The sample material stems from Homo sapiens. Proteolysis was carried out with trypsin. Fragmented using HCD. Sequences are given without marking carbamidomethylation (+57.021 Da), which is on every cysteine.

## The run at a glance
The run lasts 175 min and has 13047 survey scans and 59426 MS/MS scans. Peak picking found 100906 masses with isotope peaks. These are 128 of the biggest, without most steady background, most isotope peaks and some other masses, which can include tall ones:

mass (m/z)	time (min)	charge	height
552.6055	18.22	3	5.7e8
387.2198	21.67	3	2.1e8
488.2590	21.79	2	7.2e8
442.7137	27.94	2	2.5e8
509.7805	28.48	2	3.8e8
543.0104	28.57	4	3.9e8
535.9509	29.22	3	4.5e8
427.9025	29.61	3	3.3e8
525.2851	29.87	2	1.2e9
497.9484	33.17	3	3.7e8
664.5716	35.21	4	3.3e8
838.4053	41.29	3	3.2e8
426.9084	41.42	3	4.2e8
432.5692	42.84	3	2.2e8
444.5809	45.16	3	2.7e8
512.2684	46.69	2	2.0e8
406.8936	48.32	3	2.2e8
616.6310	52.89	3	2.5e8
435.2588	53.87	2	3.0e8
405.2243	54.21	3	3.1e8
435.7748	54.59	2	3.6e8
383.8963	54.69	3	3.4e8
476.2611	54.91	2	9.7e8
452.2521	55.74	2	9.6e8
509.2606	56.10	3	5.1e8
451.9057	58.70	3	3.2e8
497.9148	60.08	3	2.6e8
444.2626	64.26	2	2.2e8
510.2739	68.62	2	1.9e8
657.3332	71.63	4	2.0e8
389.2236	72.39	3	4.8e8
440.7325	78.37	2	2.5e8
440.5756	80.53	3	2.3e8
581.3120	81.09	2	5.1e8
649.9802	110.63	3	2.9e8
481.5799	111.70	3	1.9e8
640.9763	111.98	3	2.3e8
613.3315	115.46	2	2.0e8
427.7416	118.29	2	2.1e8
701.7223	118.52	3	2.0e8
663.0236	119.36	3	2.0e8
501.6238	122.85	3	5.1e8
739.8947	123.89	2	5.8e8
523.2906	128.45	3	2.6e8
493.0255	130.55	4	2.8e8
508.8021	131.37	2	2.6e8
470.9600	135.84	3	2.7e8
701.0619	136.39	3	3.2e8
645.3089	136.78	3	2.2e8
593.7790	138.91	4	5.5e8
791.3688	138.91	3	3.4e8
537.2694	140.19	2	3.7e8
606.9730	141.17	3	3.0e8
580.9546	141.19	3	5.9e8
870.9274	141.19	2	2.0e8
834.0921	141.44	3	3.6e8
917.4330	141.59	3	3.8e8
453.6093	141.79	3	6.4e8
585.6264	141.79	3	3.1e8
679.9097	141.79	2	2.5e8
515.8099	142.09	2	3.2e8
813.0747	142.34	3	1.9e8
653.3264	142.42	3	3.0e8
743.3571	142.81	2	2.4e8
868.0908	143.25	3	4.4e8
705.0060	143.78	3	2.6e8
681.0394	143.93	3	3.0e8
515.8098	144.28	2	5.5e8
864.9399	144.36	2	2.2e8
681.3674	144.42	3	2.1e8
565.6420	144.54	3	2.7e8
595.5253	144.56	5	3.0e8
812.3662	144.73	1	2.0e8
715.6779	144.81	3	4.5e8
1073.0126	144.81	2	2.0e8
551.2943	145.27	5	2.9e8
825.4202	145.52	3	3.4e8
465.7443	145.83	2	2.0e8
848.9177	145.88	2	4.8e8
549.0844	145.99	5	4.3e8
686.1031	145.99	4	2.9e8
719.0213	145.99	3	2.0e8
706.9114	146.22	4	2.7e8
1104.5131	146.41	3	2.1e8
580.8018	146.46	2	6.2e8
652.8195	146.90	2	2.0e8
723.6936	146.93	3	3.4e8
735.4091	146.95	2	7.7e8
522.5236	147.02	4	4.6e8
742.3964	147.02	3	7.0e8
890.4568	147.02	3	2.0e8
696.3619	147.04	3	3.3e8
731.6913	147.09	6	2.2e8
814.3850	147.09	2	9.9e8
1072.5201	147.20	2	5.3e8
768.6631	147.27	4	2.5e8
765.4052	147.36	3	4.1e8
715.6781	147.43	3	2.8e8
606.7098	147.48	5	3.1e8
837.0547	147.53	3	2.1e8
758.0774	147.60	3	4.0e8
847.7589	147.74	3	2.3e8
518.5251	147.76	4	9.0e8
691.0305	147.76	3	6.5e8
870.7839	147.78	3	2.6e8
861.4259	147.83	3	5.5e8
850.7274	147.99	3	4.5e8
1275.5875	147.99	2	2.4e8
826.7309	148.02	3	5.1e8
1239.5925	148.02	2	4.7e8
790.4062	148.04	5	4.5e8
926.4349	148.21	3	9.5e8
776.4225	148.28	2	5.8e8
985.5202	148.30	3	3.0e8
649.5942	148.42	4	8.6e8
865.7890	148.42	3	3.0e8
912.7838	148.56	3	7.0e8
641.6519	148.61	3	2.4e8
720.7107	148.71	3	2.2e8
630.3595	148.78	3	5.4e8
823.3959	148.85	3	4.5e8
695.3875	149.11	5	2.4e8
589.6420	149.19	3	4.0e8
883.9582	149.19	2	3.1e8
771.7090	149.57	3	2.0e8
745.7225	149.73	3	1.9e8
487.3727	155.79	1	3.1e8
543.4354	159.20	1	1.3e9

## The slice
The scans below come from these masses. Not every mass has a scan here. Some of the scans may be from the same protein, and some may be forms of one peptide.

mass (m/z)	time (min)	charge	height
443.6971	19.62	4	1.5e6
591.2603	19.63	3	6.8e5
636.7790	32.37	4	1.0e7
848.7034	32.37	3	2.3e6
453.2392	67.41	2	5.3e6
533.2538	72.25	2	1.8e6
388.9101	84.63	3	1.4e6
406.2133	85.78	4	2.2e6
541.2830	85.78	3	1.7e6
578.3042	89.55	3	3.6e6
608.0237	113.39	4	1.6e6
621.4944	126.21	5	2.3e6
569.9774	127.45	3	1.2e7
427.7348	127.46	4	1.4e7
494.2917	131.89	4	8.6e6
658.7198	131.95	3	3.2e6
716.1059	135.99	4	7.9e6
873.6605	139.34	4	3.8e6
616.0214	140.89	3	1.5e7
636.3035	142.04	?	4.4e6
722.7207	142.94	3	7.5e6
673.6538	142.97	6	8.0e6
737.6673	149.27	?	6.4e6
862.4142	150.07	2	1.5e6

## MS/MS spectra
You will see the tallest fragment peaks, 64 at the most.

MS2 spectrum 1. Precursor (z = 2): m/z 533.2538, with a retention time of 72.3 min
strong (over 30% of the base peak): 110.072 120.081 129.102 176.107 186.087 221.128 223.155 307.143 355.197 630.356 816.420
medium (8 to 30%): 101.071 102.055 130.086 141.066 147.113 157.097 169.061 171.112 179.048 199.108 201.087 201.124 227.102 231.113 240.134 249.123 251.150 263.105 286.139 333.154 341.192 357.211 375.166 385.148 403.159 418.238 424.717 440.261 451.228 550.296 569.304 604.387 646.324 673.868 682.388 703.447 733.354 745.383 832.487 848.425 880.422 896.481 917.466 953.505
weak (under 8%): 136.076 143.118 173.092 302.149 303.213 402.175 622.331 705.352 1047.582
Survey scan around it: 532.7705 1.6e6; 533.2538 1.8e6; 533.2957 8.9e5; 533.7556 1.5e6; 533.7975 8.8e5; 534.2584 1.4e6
Ions assigned:
  179.05 y1 +C
  307.14 y2 +K
  646.32 y5 +LPE
  733.35 y6 +S
  880.42 y7 +F
  186.09 b2 +AN
  333.15 b3 +F
  169.06 b2-NH3
  402.18 b4-H2O
  403.16 b4-NH3
  355.20 PEK internal
  102.06 imm E
  120.08 imm F
Candidate: ANFSLPEKC - 0.99
From: Heterogeneous nuclear ribonucleoprotein U-like protein 2 (HNRNPUL2, Q1KMD3)

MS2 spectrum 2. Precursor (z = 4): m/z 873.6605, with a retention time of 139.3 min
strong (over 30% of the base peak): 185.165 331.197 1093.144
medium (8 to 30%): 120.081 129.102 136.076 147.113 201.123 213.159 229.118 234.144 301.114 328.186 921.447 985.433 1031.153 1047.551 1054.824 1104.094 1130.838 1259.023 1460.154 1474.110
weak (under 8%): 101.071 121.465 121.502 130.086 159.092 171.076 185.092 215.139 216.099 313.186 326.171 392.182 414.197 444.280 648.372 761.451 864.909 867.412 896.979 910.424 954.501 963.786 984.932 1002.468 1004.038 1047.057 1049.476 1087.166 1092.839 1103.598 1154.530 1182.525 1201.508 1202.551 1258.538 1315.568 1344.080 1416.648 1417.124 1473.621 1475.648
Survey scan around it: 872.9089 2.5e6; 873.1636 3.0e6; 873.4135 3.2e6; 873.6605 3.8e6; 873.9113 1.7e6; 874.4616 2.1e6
Ions assigned:
  147.11 y1 +K
  234.14 y2 +S
  910.42 y17^2+
  1049.48 y19^2+ +DY
  1154.53 y21^2+ +PL
  1182.53 b10
  129.10 y1-H2O
  130.09 y1-NH3
  1417.12 b25-H2O^2+
  101.07 imm Q
  120.08 imm F
  136.08 imm Y
  159.09 imm W
Candidate: WEYQRASSSSPLDYSFQ[Deamidated]FTPSRTAGTSGCSK selected as M+2 - 0.35; else WEYQRASSSSPLDYSFQFTPSRTAGTSGCSK selected as M+3 - 0.25
A deamidated peptide is hard to tell from a heavier isotope of the unmodified one.
From: Serine/threonine-protein kinase PAK 5 (PAK5, Q9P286), if the peptide is right

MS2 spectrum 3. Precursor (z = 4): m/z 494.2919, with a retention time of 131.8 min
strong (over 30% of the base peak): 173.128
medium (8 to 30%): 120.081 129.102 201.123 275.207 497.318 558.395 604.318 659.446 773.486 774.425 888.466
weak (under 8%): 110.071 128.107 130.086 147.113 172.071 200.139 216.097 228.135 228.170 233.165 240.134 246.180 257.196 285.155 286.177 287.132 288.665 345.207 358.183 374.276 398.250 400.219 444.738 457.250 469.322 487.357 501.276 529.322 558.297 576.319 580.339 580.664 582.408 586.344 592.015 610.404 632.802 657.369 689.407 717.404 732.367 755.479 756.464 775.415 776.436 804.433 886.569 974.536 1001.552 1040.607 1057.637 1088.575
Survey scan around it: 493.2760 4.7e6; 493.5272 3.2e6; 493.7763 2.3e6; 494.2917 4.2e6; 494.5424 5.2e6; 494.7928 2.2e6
Ions assigned:
  147.11 y1 +K
  275.21 y2 +K
  374.28 y3 +V
  487.36 y4 +L
  558.40 y5 +A
  659.45 y6 +T
  773.49 y7 +N
  886.57 y8 +L
  1057.64 y10 +GN
  529.32 y10^2+
  592.02 y16^3+
  201.12 b2 +SI
  558.30 b5 +NSR
  657.37 b6 +V
  804.43 b7 +F
  974.54 b9 +IG
  1088.58 b10 +N
  129.10 y1-H2O
  130.09 y1-NH3
  257.20 y2-H2O
  755.48 y7-H2O
  756.46 y7-NH3
  1040.61 y10-NH3
  173.13 a2
  776.44 a7
  172.07 GN internal
  200.14 IN-CO internal
  216.10 NT internal
  228.14 IN internal
  228.17 VK internal
  285.16 IGN internal
  286.18 TAL internal
  287.13 NTA internal
  358.18 NSR internal
  400.22 LNTA internal
  457.25 NSRV internal
  120.08 imm F
Candidate: SINSRVFIGNLNTALVKK - 0.70; else SINSRVFIGNLNTAIVKK - 0.30
I/L variants: identical fragment masses.
From: RNA-binding protein Raly (RALY, Q9UKM9) (or a close relative)

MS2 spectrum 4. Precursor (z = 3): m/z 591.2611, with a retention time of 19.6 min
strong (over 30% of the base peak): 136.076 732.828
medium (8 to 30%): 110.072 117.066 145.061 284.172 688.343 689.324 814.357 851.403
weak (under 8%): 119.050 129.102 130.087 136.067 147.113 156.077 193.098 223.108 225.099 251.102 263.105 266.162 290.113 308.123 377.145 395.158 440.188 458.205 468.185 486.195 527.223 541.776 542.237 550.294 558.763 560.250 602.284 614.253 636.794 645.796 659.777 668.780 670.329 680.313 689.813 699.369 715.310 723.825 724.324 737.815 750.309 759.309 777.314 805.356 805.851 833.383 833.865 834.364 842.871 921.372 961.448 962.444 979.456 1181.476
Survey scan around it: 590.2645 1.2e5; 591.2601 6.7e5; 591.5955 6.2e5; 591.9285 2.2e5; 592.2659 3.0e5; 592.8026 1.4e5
Ions assigned:
  147.11 y1 +K
  284.17 y2 +H
  688.34 y6
  851.40 y7 +Y
  979.46 y8 +Q
  558.76 y9^2+ +H
  602.28 y10^2+ +S
  645.80 y11^2+ +S
  732.83 y13^2+ +SS
  814.36 y14^2+ +Y
  842.87 y15^2+ +G
  145.06 b2 +SG
  308.12 b3 +Y
  395.16 b4 +S
  921.37 b9
  1181.48 b11 +YP
  129.10 y1-H2O
  130.09 y1-NH3
  266.16 y2-H2O
  670.33 y6-H2O
  833.38 y7-H2O
  961.45 y8-H2O
  962.44 y8-NH3
  636.79 y11-H2O^2+
  680.31 y12-H2O^2+
  723.83 y13-H2O^2+
  724.32 y13-NH3^2+
  805.36 y14-H2O^2+
  805.85 y14-NH3^2+
  833.87 y15-H2O^2+
  290.11 b3-H2O
  377.15 b4-H2O
  117.07 a2
  223.11 YS-CO internal
  225.10 SH internal
  251.10 YS internal
  440.19 SSHQ internal
  542.24 PSGYH internal
  110.07 imm H
  136.08 imm Y
  834.36 y15-H2O^2+ isotope
Candidate: SGYSSSSHQYPSGYHK - 0.99
From: Serine/threonine-protein kinase PAK 5 (PAK5, Q9P286)

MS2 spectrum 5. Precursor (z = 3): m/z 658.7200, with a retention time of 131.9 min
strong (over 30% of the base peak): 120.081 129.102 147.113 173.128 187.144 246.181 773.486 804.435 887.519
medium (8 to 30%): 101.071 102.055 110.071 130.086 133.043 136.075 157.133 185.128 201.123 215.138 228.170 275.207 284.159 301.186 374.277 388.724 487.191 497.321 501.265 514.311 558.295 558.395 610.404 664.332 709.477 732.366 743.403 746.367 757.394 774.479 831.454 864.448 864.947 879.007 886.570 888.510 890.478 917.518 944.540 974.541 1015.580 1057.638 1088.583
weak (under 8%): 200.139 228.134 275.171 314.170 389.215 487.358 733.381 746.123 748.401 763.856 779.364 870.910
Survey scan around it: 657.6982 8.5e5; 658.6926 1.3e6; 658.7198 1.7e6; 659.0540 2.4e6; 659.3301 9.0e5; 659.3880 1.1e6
Ions assigned:
  147.11 y1 +K
  275.21 y2 +K
  374.28 y3 +V
  487.36 y4 +L
  558.40 y5 +A
  773.49 y7 +NT
  886.57 y8 +L
  1057.64 y10 +GN
  887.52 y16^2+
  201.12 b2 +SI
  558.30 b5 +NSR
  804.44 b7 +VF
  917.52 b8 +I
  974.54 b9 +G
  1088.58 b10 +N
  129.10 y1-H2O
  130.09 y1-NH3
  879.01 y16-NH3^2+
  173.13 a2
  157.13 AL-CO internal
  185.13 AL internal
  200.14 IN-CO internal
  228.13 IN internal
  228.17 VK internal
  120.08 imm F
Candidate: SINSRVFIGNLNTALVKK - 0.70; else SINSRVFIGNLNTAIVKK - 0.30
I/L variants: identical fragment masses.
From: RNA-binding protein Raly (RALY, Q9UKM9) (or a close relative)

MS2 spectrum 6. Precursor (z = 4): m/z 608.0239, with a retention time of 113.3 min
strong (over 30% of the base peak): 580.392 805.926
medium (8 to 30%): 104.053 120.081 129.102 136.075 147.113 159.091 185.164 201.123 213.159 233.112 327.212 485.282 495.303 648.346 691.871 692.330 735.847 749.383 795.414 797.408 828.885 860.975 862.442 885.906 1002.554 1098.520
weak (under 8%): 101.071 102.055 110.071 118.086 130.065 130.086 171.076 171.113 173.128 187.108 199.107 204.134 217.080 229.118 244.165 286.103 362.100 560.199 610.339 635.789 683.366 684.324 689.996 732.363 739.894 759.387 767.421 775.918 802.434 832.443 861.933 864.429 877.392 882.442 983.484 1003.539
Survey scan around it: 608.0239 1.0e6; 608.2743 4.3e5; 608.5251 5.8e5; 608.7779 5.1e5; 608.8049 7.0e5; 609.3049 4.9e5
Ions assigned:
  147.11 y1 +K
  635.79 y9^2+
  692.33 y10^2+ +I
  735.85 y11^2+ +S
  828.89 y12^2+ +W
  885.91 y13^2+ +N
  690.00 y16^3+ +PTV
  362.10 b3 +MDD
  560.20 b5 +PT
  129.10 y1-H2O
  130.09 y1-NH3
  877.39 y13-NH3^2+
  102.06 imm E
  104.05 imm M
  136.08 imm Y
  159.09 imm W
Candidate: MDDPTVNWSIERYEECKEK - 0.90
From: Eukaryotic peptide chain release factor GTP-binding subunit ERF3B (GSPT2, Q8IYD1)
Likely also present: RNTLYFSTDV (2+, m/z 608.30): y1 118.09, y2 233.11, b4 485.28, b5 648.35, b6 795.41, b7 882.44, b9 1098.52

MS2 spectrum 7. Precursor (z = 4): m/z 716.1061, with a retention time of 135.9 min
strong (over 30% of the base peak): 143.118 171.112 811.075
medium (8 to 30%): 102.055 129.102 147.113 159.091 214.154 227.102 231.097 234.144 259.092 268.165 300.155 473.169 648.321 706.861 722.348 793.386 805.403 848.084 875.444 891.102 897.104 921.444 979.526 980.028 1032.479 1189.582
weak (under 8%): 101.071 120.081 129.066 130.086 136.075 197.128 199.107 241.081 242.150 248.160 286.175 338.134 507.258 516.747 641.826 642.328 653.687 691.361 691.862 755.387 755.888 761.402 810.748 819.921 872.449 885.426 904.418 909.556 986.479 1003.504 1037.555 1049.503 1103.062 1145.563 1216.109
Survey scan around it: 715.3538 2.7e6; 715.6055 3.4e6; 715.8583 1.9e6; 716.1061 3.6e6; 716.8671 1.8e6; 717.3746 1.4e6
Ions assigned:
  147.11 y1 +K
  234.14 y2 +S
  507.26 y4 +CL
  722.35 y6 +SQ
  793.39 y7 +A
  921.44 y8 +Q
  1049.50 y9 +Q
  979.53 y17^2+
  810.75 y21^3+
  171.11 b2 +GL
  300.16 b3 +E
  129.10 y1-H2O
  130.09 y1-NH3
  904.42 y8-NH3
  1032.48 y9-NH3
  143.12 a2
  473.17 PEMD internal
  101.07 imm Q
  102.06 imm E
  980.03 y17^2+ isotope
Candidate: GLEEPEMDPKSRDLLVQQASQCLSK selected as M+3 - 0.90
From: Heterogeneous nuclear ribonucleoprotein U-like protein 2 (HNRNPUL2, Q1KMD3)

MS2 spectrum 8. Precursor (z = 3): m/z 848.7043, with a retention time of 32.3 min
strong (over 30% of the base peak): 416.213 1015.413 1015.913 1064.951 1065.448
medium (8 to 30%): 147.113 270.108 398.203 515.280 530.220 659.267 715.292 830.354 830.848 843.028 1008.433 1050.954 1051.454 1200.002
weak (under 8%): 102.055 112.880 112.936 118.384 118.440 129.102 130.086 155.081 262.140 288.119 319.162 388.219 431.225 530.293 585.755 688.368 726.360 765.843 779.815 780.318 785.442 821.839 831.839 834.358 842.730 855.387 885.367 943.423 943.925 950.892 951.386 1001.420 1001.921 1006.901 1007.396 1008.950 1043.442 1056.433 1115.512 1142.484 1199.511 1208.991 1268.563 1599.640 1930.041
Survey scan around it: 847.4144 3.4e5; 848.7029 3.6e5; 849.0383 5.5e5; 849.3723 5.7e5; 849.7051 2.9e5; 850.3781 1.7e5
Ions assigned:
  147.11 y1 +K
  262.14 y2 +D
  319.16 y3 +G
  416.21 y4 +P
  515.28 y5 +V
  1115.51 y11
  765.84 y15^2+
  943.42 y18^2+ +PEE
  1065.45 y20^2+ +DE
  530.22 b4
  659.27 b5 +E
  885.37 b7 +PE
  585.76 b9^2+ +ER
  715.29 b12^2+ +SGD
  779.82 b13^2+ +E
  830.35 b14^2+ +T
  950.89 b17^2+ +PGS
  1015.41 b18^2+ +E
  1064.95 b19^2+ +V
  1199.51 b22^2+ +PGD
  129.10 y1-H2O
  130.09 y1-NH3
  398.20 y4-H2O
  821.84 b14-NH3^2+
  1006.90 b18-NH3^2+
  1056.43 b19-NH3^2+
  843.03 precursor-NH3^3+
  155.08 PG internal
  270.11 PGD internal
  102.06 imm E
  780.32 b13^2+ isotope
  943.93 y18^2+ isotope
  951.39 b17^2+ isotope
  1007.40 b18-NH3^2+ isotope
  1015.91 b18^2+ isotope
Candidate: REEDEPEERSGDETPGSEVPGDK - 0.99
From: Heterogeneous nuclear ribonucleoprotein U-like protein 2 (HNRNPUL2, Q1KMD3)

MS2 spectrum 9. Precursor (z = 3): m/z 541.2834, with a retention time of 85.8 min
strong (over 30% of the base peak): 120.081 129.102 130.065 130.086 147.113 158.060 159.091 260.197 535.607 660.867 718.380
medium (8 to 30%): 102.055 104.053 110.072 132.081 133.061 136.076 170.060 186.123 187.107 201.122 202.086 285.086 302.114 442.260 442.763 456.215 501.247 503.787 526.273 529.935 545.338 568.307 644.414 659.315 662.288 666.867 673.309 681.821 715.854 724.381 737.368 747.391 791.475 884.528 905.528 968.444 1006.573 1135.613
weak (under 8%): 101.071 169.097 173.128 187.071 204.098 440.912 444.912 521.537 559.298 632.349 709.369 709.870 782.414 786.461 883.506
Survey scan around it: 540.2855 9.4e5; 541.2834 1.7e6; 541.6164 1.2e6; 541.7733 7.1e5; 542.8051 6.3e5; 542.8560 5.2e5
Ions assigned:
  147.11 y1 +K
  260.20 y2 +I
  545.34 y4 +RE
  644.41 y5 +V
  791.48 y6 +F
  905.53 y7 +N
  1006.57 y8 +T
  503.79 y8^2+
  1135.61 y9 +E
  568.31 y9^2+
  632.35 y10^2+ +K
  660.87 y11^2+ +G
  440.91 y11^3+
  718.38 y12^2+ +D
  302.11 b2 +WD
  681.82 b11^2+
  129.10 y1-H2O
  130.09 y1-NH3
  559.30 y9-H2O^2+
  709.37 y12-H2O^2+
  709.87 y12-NH3^2+
  673.31 b11-NH3^2+
  535.61 precursor-NH3^3+
  186.12 GK internal
  102.06 imm E
  120.08 imm F
  159.09 imm W
Candidate: WDGKETNFVREIK - 0.99
From: Fatty acid-binding protein, brain (FABP7, O15540)

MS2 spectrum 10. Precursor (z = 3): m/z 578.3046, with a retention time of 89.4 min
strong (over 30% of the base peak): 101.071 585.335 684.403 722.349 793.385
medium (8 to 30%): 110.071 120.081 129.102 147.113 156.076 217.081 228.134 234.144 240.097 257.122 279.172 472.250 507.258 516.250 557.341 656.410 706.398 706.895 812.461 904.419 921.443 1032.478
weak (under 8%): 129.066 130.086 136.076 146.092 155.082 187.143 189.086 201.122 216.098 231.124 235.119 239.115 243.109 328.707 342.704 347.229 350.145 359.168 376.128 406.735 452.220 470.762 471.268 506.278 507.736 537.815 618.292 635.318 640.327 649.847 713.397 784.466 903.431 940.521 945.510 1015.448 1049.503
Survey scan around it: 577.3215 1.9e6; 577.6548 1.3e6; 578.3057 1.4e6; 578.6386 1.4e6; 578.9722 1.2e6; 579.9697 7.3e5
Ions assigned:
  147.11 y1 +K
  234.14 y2 +S
  347.23 y3 +L
  507.26 y4 +C
  635.32 y5 +Q
  722.35 y6 +S
  793.39 y7 +A
  921.44 y8 +Q
  1049.50 y9 +Q
  359.17 b3 +SRD
  472.25 b4 +L
  585.34 b5 +L
  684.40 b6 +V
  342.70 b6^2+
  812.46 b7 +Q
  406.74 b7^2+
  940.52 b8 +Q
  470.76 b8^2+
  506.28 b9^2+ +A
  129.10 y1-H2O
  130.09 y1-NH3
  618.29 y5-NH3
  903.43 y8-H2O
  904.42 y8-NH3
  452.22 y8-H2O^2+
  1032.48 y9-NH3
  516.25 y9-H2O^2+
  557.34 a5
  656.41 a6
  784.47 a7
  201.12 LS internal
  216.10 SQ internal
  228.13 VQ internal
  257.12 QQ internal
  376.13 SQC internal
  101.07 imm Q
  471.27 b8^2+ isotope
Candidate: SRDLLVQQASQCLSK - 0.99
From: Heterogeneous nuclear ribonucleoprotein U-like protein 2 (HNRNPUL2, Q1KMD3)

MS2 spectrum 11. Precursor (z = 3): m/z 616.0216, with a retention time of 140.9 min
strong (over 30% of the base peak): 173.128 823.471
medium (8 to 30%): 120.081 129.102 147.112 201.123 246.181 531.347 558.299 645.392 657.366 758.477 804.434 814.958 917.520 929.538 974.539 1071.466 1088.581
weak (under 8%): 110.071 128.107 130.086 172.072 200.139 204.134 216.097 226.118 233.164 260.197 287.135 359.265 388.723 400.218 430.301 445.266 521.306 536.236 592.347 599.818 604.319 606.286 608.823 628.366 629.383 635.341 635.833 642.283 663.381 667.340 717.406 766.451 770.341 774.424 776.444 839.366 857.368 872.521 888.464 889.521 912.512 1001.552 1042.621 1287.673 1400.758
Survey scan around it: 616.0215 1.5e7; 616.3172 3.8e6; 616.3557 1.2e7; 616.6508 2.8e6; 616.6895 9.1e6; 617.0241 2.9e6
Ions assigned:
  147.11 y1 +K
  246.18 y2 +V
  359.27 y3 +L
  430.30 y4 +A
  531.35 y5 +T
  645.39 y6 +N
  758.48 y7 +L
  872.52 y8 +N
  929.54 y9 +G
  1042.62 y10 +I
  766.45 y14^2+
  823.47 y15^2+ +N
  201.12 b2 +SI
  558.30 b5 +NSR
  657.37 b6 +V
  804.43 b7 +F
  917.52 b8 +I
  974.54 b9 +G
  1088.58 b10 +N
  129.10 y1-H2O
  130.09 y1-NH3
  628.37 y6-NH3
  912.51 y9-NH3
  814.96 y15-NH3^2+
  173.13 a2
  776.44 a7
  889.52 a8
  172.07 GN internal
  216.10 NT internal
  287.14 NTA internal
  400.22 LNTA internal
  120.08 imm F
Candidate: SINSRVFIGNLNTALVK - 0.70; else SINSRVFIGNLNTAIVK - 0.30
I/L variants: identical fragment masses.
From: RNA-binding protein Raly (RALY, Q9UKM9) (or a close relative)

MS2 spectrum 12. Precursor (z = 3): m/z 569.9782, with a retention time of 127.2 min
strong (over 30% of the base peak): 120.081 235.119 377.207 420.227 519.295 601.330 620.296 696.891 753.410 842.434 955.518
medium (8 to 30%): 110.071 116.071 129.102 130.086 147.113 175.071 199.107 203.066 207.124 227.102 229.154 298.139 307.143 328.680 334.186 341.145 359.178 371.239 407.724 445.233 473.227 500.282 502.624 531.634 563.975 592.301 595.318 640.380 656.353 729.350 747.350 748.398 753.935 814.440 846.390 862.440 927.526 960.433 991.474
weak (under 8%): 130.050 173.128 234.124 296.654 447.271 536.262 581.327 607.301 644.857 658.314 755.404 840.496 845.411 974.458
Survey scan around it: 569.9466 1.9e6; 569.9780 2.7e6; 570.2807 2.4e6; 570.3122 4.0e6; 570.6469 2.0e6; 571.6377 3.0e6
Ions assigned:
  147.11 y1 +K
  307.14 y2 +C
  420.23 y3 +L
  519.30 y4 +V
  656.35 y5 +H
  328.68 y5^2+
  753.41 y6 +P
  377.21 y6^2+
  696.89 y12^2+
  502.62 y13^3+ +L
  531.63 y14^3+ +S
  203.07 b2 +DS
  658.31 b6
  729.35 b7 +A
  842.43 b8 +L
  955.52 b9 +L
  595.32 b11^2+ +PH
  644.86 b12^2+ +V
  129.10 y1-H2O
  130.09 y1-NH3
  298.14 b3-H2O
  175.07 a2
  814.44 a8
  927.53 a9
  563.98 precursor-H2O^3+
  207.12 PH-CO internal
  235.12 PH internal
  334.19 PHV internal
  447.27 LPHV internal
  607.30 PHVLC internal
  110.07 imm H
Candidate: DSLADRALLPHVLCK - 0.99
From: Heterogeneous nuclear ribonucleoprotein U-like protein 2 (HNRNPUL2, Q1KMD3)
Likely also present: CRGVFPENFTERVP (3+, m/z 569.95): y1 116.07, y3 371.24, b4 473.23, y4 500.28, y5 601.33, b5 620.30, y6 748.40, b7 846.39, y7 862.44, b8 960.43

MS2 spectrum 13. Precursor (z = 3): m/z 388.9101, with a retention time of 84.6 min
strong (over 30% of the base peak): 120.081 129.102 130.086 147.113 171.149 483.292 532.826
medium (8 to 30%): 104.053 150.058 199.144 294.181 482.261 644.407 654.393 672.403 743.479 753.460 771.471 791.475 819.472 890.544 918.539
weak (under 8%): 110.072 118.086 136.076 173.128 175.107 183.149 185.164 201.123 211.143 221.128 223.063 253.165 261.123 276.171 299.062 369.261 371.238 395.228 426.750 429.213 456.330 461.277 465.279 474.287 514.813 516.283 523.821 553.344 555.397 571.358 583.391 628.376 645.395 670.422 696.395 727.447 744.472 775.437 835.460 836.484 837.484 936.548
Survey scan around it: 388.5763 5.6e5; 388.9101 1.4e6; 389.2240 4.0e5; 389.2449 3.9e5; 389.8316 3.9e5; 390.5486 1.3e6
Ions assigned:
  147.11 y1 +K
  294.18 y2 +F
  395.23 y3 +T
  482.26 y4 +S
  696.40 y6 +TL
  426.75 y7^2+ +R
  483.29 y8^2+ +I
  532.83 y9^2+ +V
  199.14 b2 +VV
  129.10 y1-H2O
  130.09 y1-NH3
  276.17 y2-H2O
  835.46 y7-NH3
  474.29 y8-H2O^2+
  523.82 y9-H2O^2+
  171.15 a2
  173.13 LS-CO internal
  201.12 LS internal
  369.26 VIR internal
  371.24 IRT internal
  120.08 imm F
Candidate: VVIRTLSTFK selected as M+1 - 0.99
From: Fatty acid-binding protein, brain (FABP7, O15540)

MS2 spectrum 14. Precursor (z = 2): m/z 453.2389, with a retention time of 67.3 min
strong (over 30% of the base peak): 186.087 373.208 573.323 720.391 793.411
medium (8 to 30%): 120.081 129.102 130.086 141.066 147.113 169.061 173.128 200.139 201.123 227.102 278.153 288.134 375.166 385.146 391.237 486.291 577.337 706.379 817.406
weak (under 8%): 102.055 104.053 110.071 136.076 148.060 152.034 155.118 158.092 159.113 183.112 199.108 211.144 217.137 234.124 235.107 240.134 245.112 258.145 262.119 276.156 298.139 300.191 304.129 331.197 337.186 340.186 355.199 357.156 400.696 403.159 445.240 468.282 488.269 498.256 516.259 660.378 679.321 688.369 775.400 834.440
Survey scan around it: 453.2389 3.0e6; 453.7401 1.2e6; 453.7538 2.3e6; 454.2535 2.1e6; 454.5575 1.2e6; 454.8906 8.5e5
Relative to scan 1, this peptide measures about 160.03 Da lighter. Recurring here: that scan's b2. Shifted by that mass: that scan's y2 to 147.11 (y1 here), y5 to 486.29 (y4 here), y6 to 573.32 (y5 here), y7 to 720.39 (y6 here).
Ions assigned:
  147.11 y1 +K
  276.16 y2 +E
  373.21 y3 +P
  486.29 y4 +L
  573.32 y5 +S
  720.39 y6 +F
  834.44 y7 +N
  186.09 b2 +AN
  129.10 y1-H2O
  130.09 y1-NH3
  258.15 y2-H2O
  355.20 y3-H2O
  468.28 y4-H2O
  817.41 y7-NH3
  169.06 b2-NH3
  403.16 b4-NH3
  158.09 a2
  173.13 SL-CO internal
  183.11 SL-H2O internal
  199.11 PE-CO internal
  201.12 SL internal
  211.14 LP internal
  227.10 PE internal
  234.12 NF-CO internal
  235.11 FS internal
  262.12 NF internal
  340.19 LPE internal
  102.06 imm E
  120.08 imm F
Candidate: ANFSLPEK - 0.99
From: Heterogeneous nuclear ribonucleoprotein U-like protein 2 (HNRNPUL2, Q1KMD3)

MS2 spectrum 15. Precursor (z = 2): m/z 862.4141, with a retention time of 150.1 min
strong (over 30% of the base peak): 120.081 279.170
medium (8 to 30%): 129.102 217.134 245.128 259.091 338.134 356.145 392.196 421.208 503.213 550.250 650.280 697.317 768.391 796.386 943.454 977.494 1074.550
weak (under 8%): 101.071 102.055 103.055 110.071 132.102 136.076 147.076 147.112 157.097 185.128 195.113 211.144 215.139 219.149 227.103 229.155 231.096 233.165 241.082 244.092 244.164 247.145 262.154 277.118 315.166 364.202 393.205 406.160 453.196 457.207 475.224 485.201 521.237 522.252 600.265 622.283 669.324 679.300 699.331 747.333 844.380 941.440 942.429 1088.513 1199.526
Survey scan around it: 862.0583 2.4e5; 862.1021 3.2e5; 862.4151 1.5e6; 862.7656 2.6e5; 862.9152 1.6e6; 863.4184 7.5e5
Ions assigned:
  132.10 y1 +I
  279.17 y2 +F
  977.49 y8
  1074.55 y9 +P
  259.09 b2 +EE
  356.15 b3 +P
  503.21 b4 +F
  650.28 b5 +F
  747.33 b6 +P
  844.38 b7 +P
  941.44 b8 +P
  1199.53 b10 +EE
  241.08 b2-H2O
  338.13 b3-H2O
  485.20 b4-H2O
  102.06 a1
  231.10 a2
  622.28 a5
  195.11 PP internal
  217.13 PF-CO internal
  219.15 FV-CO internal
  227.10 EP internal
  245.13 PF internal
  247.15 FV internal
  277.12 EF internal
  392.20 PFF internal
  406.16 EEF internal
  421.21 PPPE internal
  453.20 PPEE internal
  521.24 EPFF internal
  550.25 PPPEE internal
  600.27 PPEEF internal
  697.32 PPPEEF internal
  699.33 PPEEFV internal
  120.08 imm F
Candidate: EEPFFPPPEEFVFI - 0.99
From: Heterogeneous nuclear ribonucleoprotein U-like protein 2 (HNRNPUL2, Q1KMD3)

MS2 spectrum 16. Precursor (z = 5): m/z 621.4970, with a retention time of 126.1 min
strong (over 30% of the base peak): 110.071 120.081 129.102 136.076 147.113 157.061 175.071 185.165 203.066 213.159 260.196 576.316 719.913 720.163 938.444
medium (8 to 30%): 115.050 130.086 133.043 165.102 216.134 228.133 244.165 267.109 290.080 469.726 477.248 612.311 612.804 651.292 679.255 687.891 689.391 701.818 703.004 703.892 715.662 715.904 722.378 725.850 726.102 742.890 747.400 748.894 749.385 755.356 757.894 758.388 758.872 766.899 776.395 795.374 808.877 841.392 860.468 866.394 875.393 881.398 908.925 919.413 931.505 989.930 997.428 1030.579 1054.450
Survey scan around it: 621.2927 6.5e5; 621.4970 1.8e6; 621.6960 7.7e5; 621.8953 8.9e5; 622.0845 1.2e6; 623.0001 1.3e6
Ions assigned:
  147.11 y1 +K
  260.20 y2 +L
  841.39 y7
  938.44 y8 +P
  469.73 y8^2+
  203.07 b2 +SD
  997.43 b9
  129.10 y1-H2O
  130.09 y1-NH3
  725.85 y13-H2O^2+
  175.07 a2
  679.26 PSEYSD internal
  110.07 imm H
  120.08 imm F
  136.08 imm Y
Candidate: SDFARFSADYHSHLDSLSKPSEYSDLK selected as M+1 - 0.90
From: Serine/threonine-protein kinase PAK 5 (PAK5, Q9P286)

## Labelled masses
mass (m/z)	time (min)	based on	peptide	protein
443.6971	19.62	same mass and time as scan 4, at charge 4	SGYSSSSHQYPSGYHK	PAK5
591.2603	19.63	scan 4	SGYSSSSHQYPSGYHK	PAK5
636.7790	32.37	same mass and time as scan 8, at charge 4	REEDEPEERSGDETPGSEVPGDK	HNRNPUL2
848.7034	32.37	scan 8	REEDEPEERSGDETPGSEVPGDK	HNRNPUL2
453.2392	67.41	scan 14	ANFSLPEK	HNRNPUL2
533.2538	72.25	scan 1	ANFSLPEKC	HNRNPUL2
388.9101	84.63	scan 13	VVIRTLSTFK selected as M+1	FABP7
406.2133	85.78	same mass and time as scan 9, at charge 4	WDGKETNFVREIK	FABP7
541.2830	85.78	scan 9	WDGKETNFVREIK	FABP7
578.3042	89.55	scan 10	SRDLLVQQASQCLSK	HNRNPUL2
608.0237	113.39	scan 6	MDDPTVNWSIERYEECKEK	GSPT2
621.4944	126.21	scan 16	SDFARFSADYHSHLDSLSKPSEYSDLK selected as M+1	PAK5
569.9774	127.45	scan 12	DSLADRALLPHVLCK	HNRNPUL2
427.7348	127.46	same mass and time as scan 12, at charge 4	DSLADRALLPHVLCK	HNRNPUL2
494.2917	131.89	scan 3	SINSRVFIGNLNTALVKK (I or L uncertain)	RALY (or a close relative)
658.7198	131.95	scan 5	SINSRVFIGNLNTALVKK (I or L uncertain)	RALY (or a close relative)
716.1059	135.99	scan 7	GLEEPEMDPKSRDLLVQQASQCLSK selected as M+3	HNRNPUL2
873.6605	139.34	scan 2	WEYQRASSSSPLDYSFQ[Deamidated]FTPSRTAGTSGCSK selected as M+2 (only a guess)	PAK5, if the peptide is right
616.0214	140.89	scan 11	SINSRVFIGNLNTALVK (I or L uncertain)	RALY (or a close relative)
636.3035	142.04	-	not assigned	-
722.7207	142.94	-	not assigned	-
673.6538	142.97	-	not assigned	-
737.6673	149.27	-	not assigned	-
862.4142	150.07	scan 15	EEPFFPPPEEFVFI	HNRNPUL2

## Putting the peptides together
- Scans 1, 7, 8, 10, 12, 14 and 15: 7 peptides of Heterogeneous nuclear ribonucleoprotein U-like protein 2 (HNRNPUL2, Q1KMD3). These scans cover residues 152-174, 392-406, 418-431, 497-521 and 594-602 of its 747 residues.
- Scans 3, 5 and 11: 2 peptides of RNA-binding protein Raly (RALY, Q9UKM9). These scans cover residues 18-35 of its 306 residues. Each could also come from a close relative.
- Scans 4 and 16: 2 peptides of Serine/threonine-protein kinase PAK 5 (PAK5, Q9P286). These scans cover residues 190-216 and 364-379 of its 719 residues. Scan 2 may belong here too.
- Scans 9 and 13: 2 peptides of Fatty acid-binding protein, brain (FABP7, O15540). These scans cover residues 50-59 and 98-110 of its 132 residues.